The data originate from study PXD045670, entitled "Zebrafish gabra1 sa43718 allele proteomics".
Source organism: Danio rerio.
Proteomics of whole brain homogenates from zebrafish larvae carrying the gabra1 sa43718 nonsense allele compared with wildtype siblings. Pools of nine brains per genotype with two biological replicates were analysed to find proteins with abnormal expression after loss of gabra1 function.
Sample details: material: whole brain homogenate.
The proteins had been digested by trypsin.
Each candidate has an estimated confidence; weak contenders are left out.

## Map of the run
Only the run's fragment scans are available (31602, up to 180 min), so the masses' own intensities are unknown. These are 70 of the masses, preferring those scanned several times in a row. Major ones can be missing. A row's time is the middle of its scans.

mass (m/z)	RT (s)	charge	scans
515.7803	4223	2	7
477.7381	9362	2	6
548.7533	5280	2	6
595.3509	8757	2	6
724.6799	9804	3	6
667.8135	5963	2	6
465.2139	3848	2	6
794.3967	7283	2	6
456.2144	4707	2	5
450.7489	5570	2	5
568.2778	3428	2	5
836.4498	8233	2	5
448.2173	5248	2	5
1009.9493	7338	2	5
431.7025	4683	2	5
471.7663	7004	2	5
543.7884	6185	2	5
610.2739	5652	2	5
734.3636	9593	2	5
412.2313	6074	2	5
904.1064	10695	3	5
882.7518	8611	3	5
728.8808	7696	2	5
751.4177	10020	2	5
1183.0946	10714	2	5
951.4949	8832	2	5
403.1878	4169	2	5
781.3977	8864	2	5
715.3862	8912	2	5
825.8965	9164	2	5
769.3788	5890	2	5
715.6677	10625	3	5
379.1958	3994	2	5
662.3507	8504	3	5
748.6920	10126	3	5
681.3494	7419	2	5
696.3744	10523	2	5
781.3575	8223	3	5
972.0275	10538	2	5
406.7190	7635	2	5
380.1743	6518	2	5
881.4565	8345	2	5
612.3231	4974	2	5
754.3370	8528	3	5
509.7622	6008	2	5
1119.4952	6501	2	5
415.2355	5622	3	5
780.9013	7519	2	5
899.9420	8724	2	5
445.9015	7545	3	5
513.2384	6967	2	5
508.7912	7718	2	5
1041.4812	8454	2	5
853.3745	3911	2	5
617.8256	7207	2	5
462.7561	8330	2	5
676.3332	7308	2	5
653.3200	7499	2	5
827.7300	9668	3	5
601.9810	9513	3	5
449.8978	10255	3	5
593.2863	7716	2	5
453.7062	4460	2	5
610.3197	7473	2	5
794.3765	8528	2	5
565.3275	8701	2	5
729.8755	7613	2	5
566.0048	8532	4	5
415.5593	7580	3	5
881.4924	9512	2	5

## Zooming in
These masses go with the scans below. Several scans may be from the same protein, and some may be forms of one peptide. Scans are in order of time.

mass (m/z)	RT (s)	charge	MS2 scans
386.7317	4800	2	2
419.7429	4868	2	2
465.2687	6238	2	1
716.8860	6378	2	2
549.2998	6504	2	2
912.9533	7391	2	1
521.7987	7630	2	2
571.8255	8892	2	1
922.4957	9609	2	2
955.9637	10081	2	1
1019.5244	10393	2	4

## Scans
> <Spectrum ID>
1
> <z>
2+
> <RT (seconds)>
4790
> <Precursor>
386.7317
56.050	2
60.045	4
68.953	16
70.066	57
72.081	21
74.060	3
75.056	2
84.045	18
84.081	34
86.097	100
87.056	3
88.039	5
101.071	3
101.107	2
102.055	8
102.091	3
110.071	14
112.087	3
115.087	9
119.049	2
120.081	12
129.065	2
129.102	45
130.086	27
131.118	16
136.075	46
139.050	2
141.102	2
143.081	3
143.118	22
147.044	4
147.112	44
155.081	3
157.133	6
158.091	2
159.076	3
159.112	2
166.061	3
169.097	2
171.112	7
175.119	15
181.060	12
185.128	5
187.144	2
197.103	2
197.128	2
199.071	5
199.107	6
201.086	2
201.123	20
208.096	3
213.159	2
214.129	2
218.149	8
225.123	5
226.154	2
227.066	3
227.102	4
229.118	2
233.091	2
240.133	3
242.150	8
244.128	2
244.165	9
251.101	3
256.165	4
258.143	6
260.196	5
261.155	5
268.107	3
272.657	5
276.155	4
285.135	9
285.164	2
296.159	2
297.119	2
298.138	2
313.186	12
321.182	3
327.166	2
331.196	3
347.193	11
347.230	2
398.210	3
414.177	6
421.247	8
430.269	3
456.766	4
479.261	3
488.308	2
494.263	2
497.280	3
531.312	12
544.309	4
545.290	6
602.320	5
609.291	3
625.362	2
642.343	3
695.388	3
Annotation:
86.097 → imm(L/I)
129.102 → y1-H2O
147.112 → y1
84.081 → imm(K-NH3)
130.086 → y1-NH3
84.045 → imm(E-H2O)
313.186 → b3
531.312 → y5
347.193 → y3
242.150 → b2
102.055 → imm(E)
258.143 → y2-H2O
225.123 → b2-NH3
256.165 → internal AIA
276.155 → y2
101.071 → imm(Q)
321.182 → y6-H2O++
642.343 → y6-NH3
101.107 → imm(K)
296.159 → b3-NH3
Top hit: LQAIAEK
Chance of being right: 60%

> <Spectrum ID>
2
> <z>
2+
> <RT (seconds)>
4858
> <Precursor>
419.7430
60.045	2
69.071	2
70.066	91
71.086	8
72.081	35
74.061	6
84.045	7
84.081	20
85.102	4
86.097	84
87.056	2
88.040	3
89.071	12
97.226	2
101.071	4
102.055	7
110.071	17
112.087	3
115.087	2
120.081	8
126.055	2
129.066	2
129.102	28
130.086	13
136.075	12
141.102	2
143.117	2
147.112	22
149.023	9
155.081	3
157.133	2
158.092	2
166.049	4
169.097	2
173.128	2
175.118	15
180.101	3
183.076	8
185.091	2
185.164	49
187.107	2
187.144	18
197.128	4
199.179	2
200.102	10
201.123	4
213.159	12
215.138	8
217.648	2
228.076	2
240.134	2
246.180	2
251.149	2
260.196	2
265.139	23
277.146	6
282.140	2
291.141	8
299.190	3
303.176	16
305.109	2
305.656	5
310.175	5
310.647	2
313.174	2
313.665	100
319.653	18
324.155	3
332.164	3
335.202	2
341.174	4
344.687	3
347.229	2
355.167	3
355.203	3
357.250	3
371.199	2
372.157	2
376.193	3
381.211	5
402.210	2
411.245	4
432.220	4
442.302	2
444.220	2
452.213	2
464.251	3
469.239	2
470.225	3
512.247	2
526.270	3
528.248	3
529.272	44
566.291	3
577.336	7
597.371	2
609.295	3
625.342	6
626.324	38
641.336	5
Annotation:
313.665 → y5++
70.066 → imm(P)
86.097 → imm(L/I)
185.164 → a2
529.272 → y4
626.324 → y5
72.081 → imm(V)
265.139 → y4++
303.176 → y2
175.118 → y1
213.159 → b2
102.055 → imm(E)
84.045 → imm(E-H2O)
432.220 → y3
101.071 → imm(Q)
197.128 → internal VP
112.087 → imm(R-NH3)
324.155 → internal PPE
609.295 → y5-NH3
452.213 → internal PPEQ
158.092 → y1-NH3
512.247 → y4-NH3
Top hit: IVPPEQR
Chance of being right: 99%
From: Caveolae-associated protein 4a (cavin4a, A1L260)

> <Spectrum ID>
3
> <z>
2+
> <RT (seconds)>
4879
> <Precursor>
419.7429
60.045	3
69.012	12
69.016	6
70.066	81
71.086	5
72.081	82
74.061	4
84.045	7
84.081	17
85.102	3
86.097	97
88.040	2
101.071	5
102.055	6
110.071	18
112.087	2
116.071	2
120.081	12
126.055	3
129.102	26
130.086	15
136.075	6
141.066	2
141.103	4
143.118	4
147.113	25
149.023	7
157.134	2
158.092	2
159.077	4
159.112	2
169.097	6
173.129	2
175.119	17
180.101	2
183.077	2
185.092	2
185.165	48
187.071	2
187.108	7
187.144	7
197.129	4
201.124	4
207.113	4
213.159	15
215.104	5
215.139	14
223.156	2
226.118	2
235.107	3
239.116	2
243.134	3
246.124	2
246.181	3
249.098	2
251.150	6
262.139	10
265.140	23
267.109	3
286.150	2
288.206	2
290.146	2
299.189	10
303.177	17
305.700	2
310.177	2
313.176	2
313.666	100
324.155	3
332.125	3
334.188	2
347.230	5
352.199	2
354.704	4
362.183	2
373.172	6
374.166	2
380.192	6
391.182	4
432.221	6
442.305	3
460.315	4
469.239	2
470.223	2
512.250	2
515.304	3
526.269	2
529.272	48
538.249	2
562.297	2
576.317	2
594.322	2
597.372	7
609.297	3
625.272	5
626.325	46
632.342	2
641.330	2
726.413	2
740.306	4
The same precursor as scan 2 and at about the same time. The peaks in common include scan 2's b2, y1, y2, y3, y4, y4++, y5 and y5++.
Annotation:
313.666 → y5++
86.097 → imm(L/I)
72.081 → imm(V)
70.066 → imm(P)
529.272 → y4
185.165 → a2
626.325 → y5
265.140 → y4++
303.177 → y2
175.119 → y1
213.159 → b2
84.045 → imm(E-H2O)
102.055 → imm(E)
432.221 → y3
101.071 → imm(Q)
197.129 → internal VP
609.297 → y5-NH3
324.155 → internal PPE
158.092 → y1-NH3
112.087 → imm(R-NH3)
512.250 → y4-NH3
286.150 → y2-NH3
Top hit: IVPPEQR
Chance of being right: 99%
From: Caveolae-associated protein 4a (cavin4a, A1L260)

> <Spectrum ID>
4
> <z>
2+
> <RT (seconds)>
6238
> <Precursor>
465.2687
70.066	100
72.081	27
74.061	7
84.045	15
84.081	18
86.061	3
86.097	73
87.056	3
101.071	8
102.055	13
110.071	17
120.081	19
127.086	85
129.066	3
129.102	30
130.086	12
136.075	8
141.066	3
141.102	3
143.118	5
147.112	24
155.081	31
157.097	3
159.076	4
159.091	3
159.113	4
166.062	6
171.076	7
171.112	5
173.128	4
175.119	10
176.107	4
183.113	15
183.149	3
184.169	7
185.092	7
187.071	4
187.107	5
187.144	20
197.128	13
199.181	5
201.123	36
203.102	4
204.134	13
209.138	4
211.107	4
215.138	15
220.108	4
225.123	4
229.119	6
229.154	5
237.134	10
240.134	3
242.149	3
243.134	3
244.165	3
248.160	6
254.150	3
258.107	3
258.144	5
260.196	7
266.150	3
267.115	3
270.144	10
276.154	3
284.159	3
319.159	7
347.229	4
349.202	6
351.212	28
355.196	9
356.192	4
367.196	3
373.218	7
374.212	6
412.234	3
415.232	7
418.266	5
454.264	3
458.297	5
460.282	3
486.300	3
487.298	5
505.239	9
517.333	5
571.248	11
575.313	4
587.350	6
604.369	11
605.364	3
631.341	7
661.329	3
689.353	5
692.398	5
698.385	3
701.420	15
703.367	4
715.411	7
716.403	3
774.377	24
Annotation:
70.066 → imm(P)
201.123 → a2
129.102 → y1-H2O
351.212 → y7++
72.081 → imm(V)
147.112 → y1
84.081 → imm(K-NH3)
84.045 → imm(E-H2O)
701.420 → y7
102.055 → a1
130.086 → y1-NH3
604.369 → y6
355.196 → internal PSVA
74.061 → imm(T)
229.119 → b2
248.160 → y2
517.333 → y5
418.266 → y4
258.144 → internal SVA
347.229 → y3
211.107 → b2-H2O
284.159 → internal VPS
454.264 → internal PSVAV
266.150 → internal VPS-H2O
240.134 → internal SVA-H2O
Top hit: EVPSVAVTK
Chance of being right: 99%
From: Caveolae-associated protein 4a (cavin4a, A1L260)

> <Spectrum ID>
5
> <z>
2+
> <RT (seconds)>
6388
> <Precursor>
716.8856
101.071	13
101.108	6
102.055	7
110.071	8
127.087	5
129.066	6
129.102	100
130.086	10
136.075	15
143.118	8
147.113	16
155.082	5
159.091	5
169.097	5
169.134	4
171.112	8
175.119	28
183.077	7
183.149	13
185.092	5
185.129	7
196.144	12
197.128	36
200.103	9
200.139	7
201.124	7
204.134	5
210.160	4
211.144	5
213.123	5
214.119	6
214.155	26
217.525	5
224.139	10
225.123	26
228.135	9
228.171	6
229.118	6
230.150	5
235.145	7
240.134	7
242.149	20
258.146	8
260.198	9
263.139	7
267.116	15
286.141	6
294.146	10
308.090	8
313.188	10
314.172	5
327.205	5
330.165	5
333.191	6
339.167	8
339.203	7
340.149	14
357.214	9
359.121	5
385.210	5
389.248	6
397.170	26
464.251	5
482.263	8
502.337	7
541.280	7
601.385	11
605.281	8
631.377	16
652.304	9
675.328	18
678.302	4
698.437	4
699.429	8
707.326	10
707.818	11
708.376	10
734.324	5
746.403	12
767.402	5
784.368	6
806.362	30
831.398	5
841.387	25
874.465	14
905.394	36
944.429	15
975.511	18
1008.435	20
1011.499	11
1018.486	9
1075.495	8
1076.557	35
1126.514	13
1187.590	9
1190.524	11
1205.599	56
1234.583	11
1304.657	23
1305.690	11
Annotation:
1205.599 → y10
1076.557 → y9
175.119 → y1
1304.657 → y11
975.511 → y8
631.377 → y5
874.465 → y7
101.071 → imm(Q)
746.403 → y6
708.376 → precursor-NH3++
357.214 → b3
1187.590 → y10-H2O
502.337 → y4
102.055 → imm(E)
339.203 → b3-H2O
101.108 → a1
228.171 → b2
389.248 → y3
330.165 → internal VET
211.144 → b2-NH3
210.160 → b2-H2O
Top hit: KVETTQDELLTR
Chance of being right: 99%
From: Caveolae-associated protein 4a (cavin4a, A1L260)

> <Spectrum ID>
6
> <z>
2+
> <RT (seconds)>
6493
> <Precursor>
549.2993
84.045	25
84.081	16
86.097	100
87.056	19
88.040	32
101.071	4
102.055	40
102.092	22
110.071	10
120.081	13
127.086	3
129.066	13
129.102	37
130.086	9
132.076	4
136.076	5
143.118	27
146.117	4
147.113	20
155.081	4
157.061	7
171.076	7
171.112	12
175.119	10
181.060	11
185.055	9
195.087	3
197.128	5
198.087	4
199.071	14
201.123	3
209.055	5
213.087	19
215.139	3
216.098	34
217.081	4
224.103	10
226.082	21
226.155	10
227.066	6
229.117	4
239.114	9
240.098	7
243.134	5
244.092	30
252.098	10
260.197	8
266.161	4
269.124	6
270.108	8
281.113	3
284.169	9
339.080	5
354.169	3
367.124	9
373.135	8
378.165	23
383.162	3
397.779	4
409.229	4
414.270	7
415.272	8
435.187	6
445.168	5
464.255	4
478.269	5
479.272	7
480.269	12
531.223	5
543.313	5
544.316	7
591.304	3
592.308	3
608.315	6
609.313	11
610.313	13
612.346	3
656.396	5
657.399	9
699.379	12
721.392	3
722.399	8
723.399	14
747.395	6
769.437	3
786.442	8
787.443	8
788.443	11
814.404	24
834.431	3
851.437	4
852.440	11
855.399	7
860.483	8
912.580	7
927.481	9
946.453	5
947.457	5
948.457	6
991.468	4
Annotation:
86.097 → imm(L/I)
129.102 → y1-H2O
88.040 → imm(D)
143.118 → a2
84.045 → imm(Q-NH3)
814.404 → y7
147.113 → y1
84.081 → imm(K-NH3)
171.112 → b2
699.379 → y6
110.071 → imm(H)
927.481 → y8
130.086 → y1-NH3
284.169 → y2
101.071 → imm(Q)
266.161 → y2-H2O
612.346 → y5
Top hit: GLIDSSQLHK
Chance of being right: 99%
From: Envoplakin (evplb, A0AC58J0P1)

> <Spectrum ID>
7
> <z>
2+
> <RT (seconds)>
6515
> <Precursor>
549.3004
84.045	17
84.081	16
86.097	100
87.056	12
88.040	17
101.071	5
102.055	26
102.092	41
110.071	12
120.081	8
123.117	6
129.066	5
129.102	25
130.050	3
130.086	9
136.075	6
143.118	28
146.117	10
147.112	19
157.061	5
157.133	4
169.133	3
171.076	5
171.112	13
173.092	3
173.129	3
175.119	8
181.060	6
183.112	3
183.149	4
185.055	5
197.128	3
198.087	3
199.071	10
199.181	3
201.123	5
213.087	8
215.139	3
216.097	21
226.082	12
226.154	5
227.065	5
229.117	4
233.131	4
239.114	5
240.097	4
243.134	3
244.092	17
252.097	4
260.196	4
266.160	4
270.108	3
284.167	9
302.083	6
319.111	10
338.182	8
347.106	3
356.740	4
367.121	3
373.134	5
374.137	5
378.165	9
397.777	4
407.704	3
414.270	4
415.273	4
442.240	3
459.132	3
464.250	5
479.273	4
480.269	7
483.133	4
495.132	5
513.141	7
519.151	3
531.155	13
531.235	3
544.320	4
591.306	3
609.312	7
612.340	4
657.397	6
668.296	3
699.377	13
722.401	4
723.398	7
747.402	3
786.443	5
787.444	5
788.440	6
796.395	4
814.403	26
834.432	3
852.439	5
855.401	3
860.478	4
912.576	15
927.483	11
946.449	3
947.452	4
Same precursor as scan 6 and at about the same time. Shared peaks include that scan's b2, y1, y2, y5, y6, y7 and y8.
Annotation:
86.097 → imm(L/I)
143.118 → a2
814.403 → y7
129.102 → y1-H2O
147.112 → y1
88.040 → imm(D)
84.045 → imm(Q-NH3)
84.081 → imm(K-NH3)
171.112 → b2
699.377 → y6
110.071 → imm(H)
927.483 → y8
130.086 → y1-NH3
284.167 → y2
101.071 → imm(Q)
464.250 → y8++
266.160 → y2-H2O
612.340 → y5
796.395 → y7-H2O
407.704 → y7++
Top hit: GLIDSSQLHK
Chance of being right: 99%
From: Envoplakin (evplb, A0AC58J0P1)

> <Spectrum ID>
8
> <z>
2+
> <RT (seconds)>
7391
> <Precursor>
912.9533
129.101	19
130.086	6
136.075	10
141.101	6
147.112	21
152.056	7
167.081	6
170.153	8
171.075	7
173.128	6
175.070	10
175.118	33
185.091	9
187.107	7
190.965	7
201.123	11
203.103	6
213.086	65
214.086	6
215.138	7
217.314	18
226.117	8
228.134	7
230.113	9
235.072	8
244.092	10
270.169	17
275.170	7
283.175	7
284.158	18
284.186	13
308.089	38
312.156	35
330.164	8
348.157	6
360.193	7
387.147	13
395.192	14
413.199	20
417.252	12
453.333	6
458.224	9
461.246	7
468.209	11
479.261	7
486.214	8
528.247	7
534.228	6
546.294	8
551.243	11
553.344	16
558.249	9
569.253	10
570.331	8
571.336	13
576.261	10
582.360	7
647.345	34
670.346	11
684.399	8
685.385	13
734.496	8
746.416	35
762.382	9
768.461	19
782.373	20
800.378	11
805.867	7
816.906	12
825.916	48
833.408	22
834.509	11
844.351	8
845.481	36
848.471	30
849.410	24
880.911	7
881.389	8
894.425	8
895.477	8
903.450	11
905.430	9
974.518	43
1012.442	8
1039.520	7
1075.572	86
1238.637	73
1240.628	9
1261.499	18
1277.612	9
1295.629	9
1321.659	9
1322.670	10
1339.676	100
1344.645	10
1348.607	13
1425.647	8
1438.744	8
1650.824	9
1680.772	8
Annotation:
1339.676 → y11
1075.572 → y9
1238.637 → y10
213.086 → internal PD
825.916 → y14++
974.518 → y8
845.481 → y7
312.156 → internal PDV
746.416 → y6
647.345 → y5
175.118 → y1
413.199 → internal PDVT
387.147 → b4
816.906 → y14-H2O++
417.252 → y3
468.209 → b5-H2O
201.123 → internal VT
670.346 → y11++
569.253 → b6-H2O
244.092 → internal EN
576.261 → internal PDVTY
1322.670 → y11-NH3
175.070 → b2
136.075 → imm(Y)
458.224 → a5
185.091 → internal SP
1650.824 → y14
1321.659 → y11-H2O
486.214 → b5
1438.744 → y12
330.164 → internal TEV
546.294 → y4
173.128 → internal VT-CO
167.081 → internal SP-H2O
Top hit: SSPDVTYTEVVTENKR
Chance of being right: 99%
From: Caveolae-associated protein 4a (cavin4a, A1L260)

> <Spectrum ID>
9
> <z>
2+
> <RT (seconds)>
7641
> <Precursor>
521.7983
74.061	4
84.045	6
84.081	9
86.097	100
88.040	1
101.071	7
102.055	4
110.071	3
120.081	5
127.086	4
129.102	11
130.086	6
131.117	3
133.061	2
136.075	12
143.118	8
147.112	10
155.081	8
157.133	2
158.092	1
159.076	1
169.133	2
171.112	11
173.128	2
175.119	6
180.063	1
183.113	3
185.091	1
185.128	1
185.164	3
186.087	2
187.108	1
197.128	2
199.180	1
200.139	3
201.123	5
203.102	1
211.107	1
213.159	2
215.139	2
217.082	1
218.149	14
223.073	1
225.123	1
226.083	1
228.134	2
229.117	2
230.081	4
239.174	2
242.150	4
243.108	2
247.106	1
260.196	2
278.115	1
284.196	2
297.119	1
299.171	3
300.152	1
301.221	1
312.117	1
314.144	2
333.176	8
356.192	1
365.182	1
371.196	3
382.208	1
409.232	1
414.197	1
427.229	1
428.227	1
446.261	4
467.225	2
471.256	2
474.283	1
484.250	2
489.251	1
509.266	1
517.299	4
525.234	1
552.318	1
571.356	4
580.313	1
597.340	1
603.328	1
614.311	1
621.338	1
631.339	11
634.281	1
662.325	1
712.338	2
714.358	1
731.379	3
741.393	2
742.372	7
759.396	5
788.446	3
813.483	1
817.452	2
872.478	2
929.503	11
Annotation:
86.097 → imm(L/I)
218.149 → y2
129.102 → y1-H2O
631.339 → y6
171.112 → b2
929.503 → y9
147.112 → y1
84.081 → imm(K-NH3)
143.118 → a2
333.176 → y3
101.071 → imm(Q)
742.372 → y7-NH3
84.045 → imm(Q-NH3)
130.086 → y1-NH3
759.396 → y7
201.123 → y2-NH3
242.150 → internal LQ
446.261 → y4
517.299 → y5
299.171 → internal GLQ
200.139 → y2-H2O
371.196 → y7-H2O++
872.478 → y8
284.196 → b3
186.087 → internal NA
243.108 → internal QN
314.144 → internal QNA
229.117 → internal ID
741.393 → y7-H2O
157.133 → internal AI-CO
185.128 → internal AI
580.313 → b6-NH3
614.311 → y6-NH3
414.197 → internal NAID
158.092 → internal NA-CO
356.192 → internal LQN
427.229 → internal LQNA
428.227 → y8-NH3++
509.266 → b5-NH3
597.340 → b6
88.040 → imm(D)
Top hit: IGLQNAIDAK
Chance of being right: 99%
From: Envoplakin (evplb, A0AC58J0P1)

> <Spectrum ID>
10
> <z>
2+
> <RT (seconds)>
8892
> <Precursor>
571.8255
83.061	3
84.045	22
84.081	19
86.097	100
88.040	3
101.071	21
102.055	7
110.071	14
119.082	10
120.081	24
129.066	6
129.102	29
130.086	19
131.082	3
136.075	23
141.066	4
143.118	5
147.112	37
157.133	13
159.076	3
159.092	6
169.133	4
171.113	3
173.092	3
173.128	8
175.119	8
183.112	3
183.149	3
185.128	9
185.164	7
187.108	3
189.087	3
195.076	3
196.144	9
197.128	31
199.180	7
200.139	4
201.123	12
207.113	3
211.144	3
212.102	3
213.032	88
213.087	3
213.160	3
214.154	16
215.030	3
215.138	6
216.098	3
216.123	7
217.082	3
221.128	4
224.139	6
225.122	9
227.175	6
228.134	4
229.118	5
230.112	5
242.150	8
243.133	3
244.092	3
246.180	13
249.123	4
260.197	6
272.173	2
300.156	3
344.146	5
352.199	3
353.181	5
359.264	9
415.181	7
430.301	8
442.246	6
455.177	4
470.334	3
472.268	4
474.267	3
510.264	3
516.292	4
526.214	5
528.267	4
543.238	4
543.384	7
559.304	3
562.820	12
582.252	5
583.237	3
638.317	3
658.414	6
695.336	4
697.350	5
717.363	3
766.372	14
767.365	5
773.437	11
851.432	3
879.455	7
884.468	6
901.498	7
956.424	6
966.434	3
Annotation:
86.097 → imm(L/I)
147.112 → y1
129.102 → y1-H2O
84.045 → imm(Q-NH3)
101.071 → a1
130.086 → y1-NH3
84.081 → imm(K-NH3)
214.154 → a2
766.372 → b7-H2O
246.180 → y2
562.820 → precursor-H2O++
773.437 → y7
225.122 → b2-NH3
359.264 → y3
430.301 → y4
242.150 → b2
415.181 → internal DDLA
879.455 → b8-H2O
901.498 → y8
543.384 → y5
884.468 → y8-NH3
224.139 → b2-H2O
442.246 → y8-H2O++
658.414 → y6
582.252 → b5-H2O
353.181 → b3-NH3
344.146 → internal DDL
695.336 → b6-H2O
583.237 → b5-NH3
300.156 → internal DLA
88.040 → imm(D)
352.199 → b3-H2O
Top hit: QLQDDLALVK
Chance of being right: 99%
From: Envoplakin (evplb, A0AC58J0P1)

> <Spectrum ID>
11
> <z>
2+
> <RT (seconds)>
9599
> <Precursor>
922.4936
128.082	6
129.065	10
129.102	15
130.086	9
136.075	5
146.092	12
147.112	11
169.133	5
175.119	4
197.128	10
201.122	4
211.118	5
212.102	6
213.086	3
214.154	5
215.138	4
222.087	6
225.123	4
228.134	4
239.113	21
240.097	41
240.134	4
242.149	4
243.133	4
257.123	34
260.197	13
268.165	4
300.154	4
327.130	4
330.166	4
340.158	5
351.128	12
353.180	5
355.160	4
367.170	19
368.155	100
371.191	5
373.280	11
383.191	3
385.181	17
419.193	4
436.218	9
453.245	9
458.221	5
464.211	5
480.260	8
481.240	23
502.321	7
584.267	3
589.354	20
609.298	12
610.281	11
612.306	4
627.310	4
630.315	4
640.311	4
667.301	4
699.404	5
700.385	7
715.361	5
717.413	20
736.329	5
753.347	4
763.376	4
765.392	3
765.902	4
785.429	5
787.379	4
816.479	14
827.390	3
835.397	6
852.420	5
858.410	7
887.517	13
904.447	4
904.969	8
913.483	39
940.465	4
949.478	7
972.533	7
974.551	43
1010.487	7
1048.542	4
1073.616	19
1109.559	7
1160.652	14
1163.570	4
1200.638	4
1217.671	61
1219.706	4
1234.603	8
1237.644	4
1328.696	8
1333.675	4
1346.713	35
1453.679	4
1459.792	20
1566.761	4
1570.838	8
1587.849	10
Annotation:
368.155 → b3-NH3
1217.671 → y12
974.551 → y9
240.097 → b2-NH3
913.483 → precursor-H2O++
1346.713 → y13
257.123 → b2
481.240 → b4-NH3
239.113 → b2-H2O
717.413 → y6
589.354 → y5
1459.792 → y14
1073.616 → y10
367.170 → b3-H2O
385.181 → b3
129.102 → y1-H2O
1160.652 → y11
816.479 → y7
887.517 → y8
260.197 → y2
609.298 → b5-H2O
147.112 → y1
610.281 → b5-NH3
373.280 → y3
1587.849 → y15
130.086 → y1-NH3
480.260 → b4-H2O
1328.696 → y13-H2O
1570.838 → y15-NH3
700.385 → y6-NH3
502.321 → y4
1109.559 → b11-H2O
1010.487 → b10-H2O
371.191 → internal QLE
852.420 → b8-H2O
353.180 → internal QLE-H2O
458.221 → internal QSEL
785.429 → y15-H2O++
214.154 → internal QL-CO
699.404 → y6-H2O
242.149 → internal QL
627.310 → b5
1566.761 → b15-H2O
1200.638 → y12-NH3
243.133 → internal LE
1453.679 → b14-H2O
667.301 → b6-NH3
225.123 → internal LE-H2O
753.347 → b7-H2O
330.166 → internal SEL
228.134 → internal VQ
215.138 → internal LE-CO
300.154 → internal LEG
Top hit: QQQLEGSVSAVQSELLK
Chance of being right: 99%
From: Caveolae-associated protein 4a (cavin4a, A1L260)

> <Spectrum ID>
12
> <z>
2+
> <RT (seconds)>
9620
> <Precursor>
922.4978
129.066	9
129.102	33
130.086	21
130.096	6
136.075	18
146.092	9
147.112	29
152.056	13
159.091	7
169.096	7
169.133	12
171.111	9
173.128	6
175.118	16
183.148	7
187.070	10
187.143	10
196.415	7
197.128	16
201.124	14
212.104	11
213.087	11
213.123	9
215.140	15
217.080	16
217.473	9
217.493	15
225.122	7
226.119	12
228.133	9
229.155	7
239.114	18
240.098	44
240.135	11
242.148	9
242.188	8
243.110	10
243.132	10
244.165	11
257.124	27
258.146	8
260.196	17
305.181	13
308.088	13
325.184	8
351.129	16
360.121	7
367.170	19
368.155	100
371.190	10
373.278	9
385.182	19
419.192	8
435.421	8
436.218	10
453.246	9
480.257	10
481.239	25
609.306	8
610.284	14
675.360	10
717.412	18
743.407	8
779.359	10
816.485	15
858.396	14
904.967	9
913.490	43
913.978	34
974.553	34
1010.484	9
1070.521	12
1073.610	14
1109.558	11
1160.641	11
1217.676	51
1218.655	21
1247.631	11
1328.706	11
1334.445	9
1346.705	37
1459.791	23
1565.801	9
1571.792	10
The same precursor as scan 11 and at about the same time. The peaks in common include that scan's y6, y7, y9, y10, y11, y12, y13 and y14.
Annotation:
368.155 → b3-NH3
1217.676 → y12
240.098 → b2-NH3
913.490 → precursor-H2O++
1346.705 → y13
974.553 → y9
913.978 → precursor-NH3++
129.102 → y1-H2O
147.112 → y1
257.124 → b2
481.239 → b4-NH3
1459.791 → y14
130.086 → y1-NH3
367.170 → b3-H2O
385.182 → b3
239.114 → b2-H2O
717.412 → y6
260.196 → y2
217.080 → internal SE
215.140 → internal LE-CO
816.485 → y7
610.284 → b5-NH3
1073.610 → y10
1109.558 → b11-H2O
1328.706 → y13-H2O
1160.641 → y11
240.135 → internal VSA-H2O
243.132 → internal LE
480.257 → b4-H2O
187.070 → internal EG
371.190 → internal QLE
171.111 → internal AV
242.148 → internal QL
1010.484 → b10-H2O
373.278 → y3
228.133 → internal VQ
242.188 → y2-H2O
258.146 → internal VSA
609.306 → b5-H2O
225.122 → internal LE-H2O
Top hit: QQQLEGSVSAVQSELLK
Chance of being right: 90%
From: Caveolae-associated protein 4a (cavin4a, A1L260)

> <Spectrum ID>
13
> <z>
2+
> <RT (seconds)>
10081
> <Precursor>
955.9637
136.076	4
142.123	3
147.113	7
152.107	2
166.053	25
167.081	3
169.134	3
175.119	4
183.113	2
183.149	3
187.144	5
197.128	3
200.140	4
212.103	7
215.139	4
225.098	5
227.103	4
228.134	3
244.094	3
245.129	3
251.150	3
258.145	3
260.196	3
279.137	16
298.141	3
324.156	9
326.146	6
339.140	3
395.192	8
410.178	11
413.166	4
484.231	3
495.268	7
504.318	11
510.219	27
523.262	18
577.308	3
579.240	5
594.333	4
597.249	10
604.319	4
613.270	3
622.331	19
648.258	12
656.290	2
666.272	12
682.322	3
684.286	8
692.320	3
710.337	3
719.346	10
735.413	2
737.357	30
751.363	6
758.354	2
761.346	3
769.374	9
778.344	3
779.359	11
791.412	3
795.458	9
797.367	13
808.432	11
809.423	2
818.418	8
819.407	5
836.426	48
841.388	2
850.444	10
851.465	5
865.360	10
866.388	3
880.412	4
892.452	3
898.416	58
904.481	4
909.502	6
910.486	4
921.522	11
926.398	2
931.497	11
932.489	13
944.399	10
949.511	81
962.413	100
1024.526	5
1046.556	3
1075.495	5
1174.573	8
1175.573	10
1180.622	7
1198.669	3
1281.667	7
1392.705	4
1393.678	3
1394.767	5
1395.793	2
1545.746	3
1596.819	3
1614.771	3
Annotation:
962.413 → y9
949.511 → b9
898.416 → y9-CH4SO
836.426 → b8
737.357 → b7
510.219 → internal PPEAD
166.053 → y1
622.331 → b6
523.262 → b5
279.137 → y2
932.489 → b9-NH3
931.497 → b9-H2O
410.178 → b4
808.432 → a8
944.399 → y9-H2O
719.346 → b7-H2O
865.360 → y8
1175.573 → y11 13C
597.249 → internal PPEADS
324.156 → internal PPE
818.418 → b8-H2O
395.192 → internal PPEA
1174.573 → y11
495.268 → a5
819.407 → b8-NH3
225.098 → b2
1075.495 → y10
604.319 → b6-H2O
413.166 → internal PEAD
227.103 → internal PE
215.139 → y2-CH4SO
594.333 → a6
1046.556 → b10
1614.771 → b16-H2O
339.140 → b3
298.141 → internal PEA
1545.746 → b15
Top hit: HSNALVDVLPPEADSSIM[Oxidation]
Chance of being right: 99%
From: 26S proteasome regulatory subunit 6B (psmc4, B0R1D0)

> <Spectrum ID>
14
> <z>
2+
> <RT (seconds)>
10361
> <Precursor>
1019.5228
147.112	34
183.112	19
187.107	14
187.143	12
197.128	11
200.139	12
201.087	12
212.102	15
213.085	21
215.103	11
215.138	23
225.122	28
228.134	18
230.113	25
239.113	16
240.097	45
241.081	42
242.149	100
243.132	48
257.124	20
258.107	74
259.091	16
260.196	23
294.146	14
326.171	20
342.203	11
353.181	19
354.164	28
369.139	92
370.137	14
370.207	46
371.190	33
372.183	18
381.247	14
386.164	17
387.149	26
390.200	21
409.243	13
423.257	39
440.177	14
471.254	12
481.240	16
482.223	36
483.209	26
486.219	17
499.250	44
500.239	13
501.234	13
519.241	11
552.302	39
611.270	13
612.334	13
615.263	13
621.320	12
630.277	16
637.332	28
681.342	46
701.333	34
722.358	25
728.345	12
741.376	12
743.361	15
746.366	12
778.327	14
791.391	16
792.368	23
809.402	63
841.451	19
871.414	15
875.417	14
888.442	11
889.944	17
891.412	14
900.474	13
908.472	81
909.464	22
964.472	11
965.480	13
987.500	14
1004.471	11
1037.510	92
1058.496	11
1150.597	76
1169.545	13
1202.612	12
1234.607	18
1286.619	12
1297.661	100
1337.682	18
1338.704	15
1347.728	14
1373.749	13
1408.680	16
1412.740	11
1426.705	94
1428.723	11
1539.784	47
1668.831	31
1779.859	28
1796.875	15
Annotation:
242.149 → b2
1297.661 → y10
1426.705 → y11
1037.510 → y8
369.139 → internal QEE-H2O
908.472 → y7
1150.597 → y9
258.107 → internal QE
809.402 → y6
243.132 → internal EL
1539.784 → y12
370.207 → b3
681.342 → y5
240.097 → internal QE-H2O
499.250 → b4
241.081 → internal EE-H2O
423.257 → y3
552.302 → y4
482.223 → b4-NH3
147.112 → y1
371.190 → internal QEL
1668.831 → y13
1779.859 → y14-NH3
225.122 → b2-NH3
387.149 → internal QEE
230.113 → internal QE-CO
260.196 → y2
215.138 → internal EL-CO
792.368 → y6-NH3
390.200 → internal LEF
257.124 → internal QQ
353.181 → b3-NH3
228.134 → internal VQ
486.219 → internal EVQE
889.944 → y14-H2O++
386.164 → internal QQE
481.240 → b4-H2O
259.091 → internal EE
791.391 → y6-H2O
1796.875 → y14
871.414 → b7-NH3
612.334 → b5
200.139 → internal VQ-CO
471.254 → a4
741.376 → b6
888.442 → b7
519.241 → internal ELEF
342.203 → internal LEV
Top hit: LQQELEFLEVQEEYIK
Chance of being right: 99%
From: 26S proteasome regulatory subunit 6B (psmc4, B0R1D0)

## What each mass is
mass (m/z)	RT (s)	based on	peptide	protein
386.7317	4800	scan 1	LQAIAEK (uncertain)	-
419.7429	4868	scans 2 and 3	IVPPEQR	cavin4a
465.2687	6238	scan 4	EVPSVAVTK	cavin4a
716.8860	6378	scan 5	KVETTQDELLTR	cavin4a
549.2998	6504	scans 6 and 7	GLIDSSQLHK	evplb
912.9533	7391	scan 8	SSPDVTYTEVVTENKR	cavin4a
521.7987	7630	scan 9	IGLQNAIDAK	evplb
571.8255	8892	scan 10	QLQDDLALVK	evplb
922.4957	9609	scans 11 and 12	QQQLEGSVSAVQSELLK	cavin4a
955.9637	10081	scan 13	HSNALVDVLPPEADSSIM[Oxidation]	psmc4
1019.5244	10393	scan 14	LQQELEFLEVQEEYIK	psmc4

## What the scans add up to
- Scans 2, 3, 4, 5, 8, 11 and 12: 5 peptides of Caveolae-associated protein 4a (cavin4a, A1L260). These scans cover residues 49-65, 107-118, 131-139, 238-244 and 299-314 of its 329 residues.
- Scans 6, 7, 9 and 10: 3 peptides of Envoplakin (evplb, A0AC58J0P1). These scans cover residues 1864-1873, 1931-1940 and 1949-1958 of its 2010 residues.
- Scans 13 and 14: 2 peptides of 26S proteasome regulatory subunit 6B (psmc4, B0R1D0). These scans cover residues 47-62 and 135-152 of its 418 residues.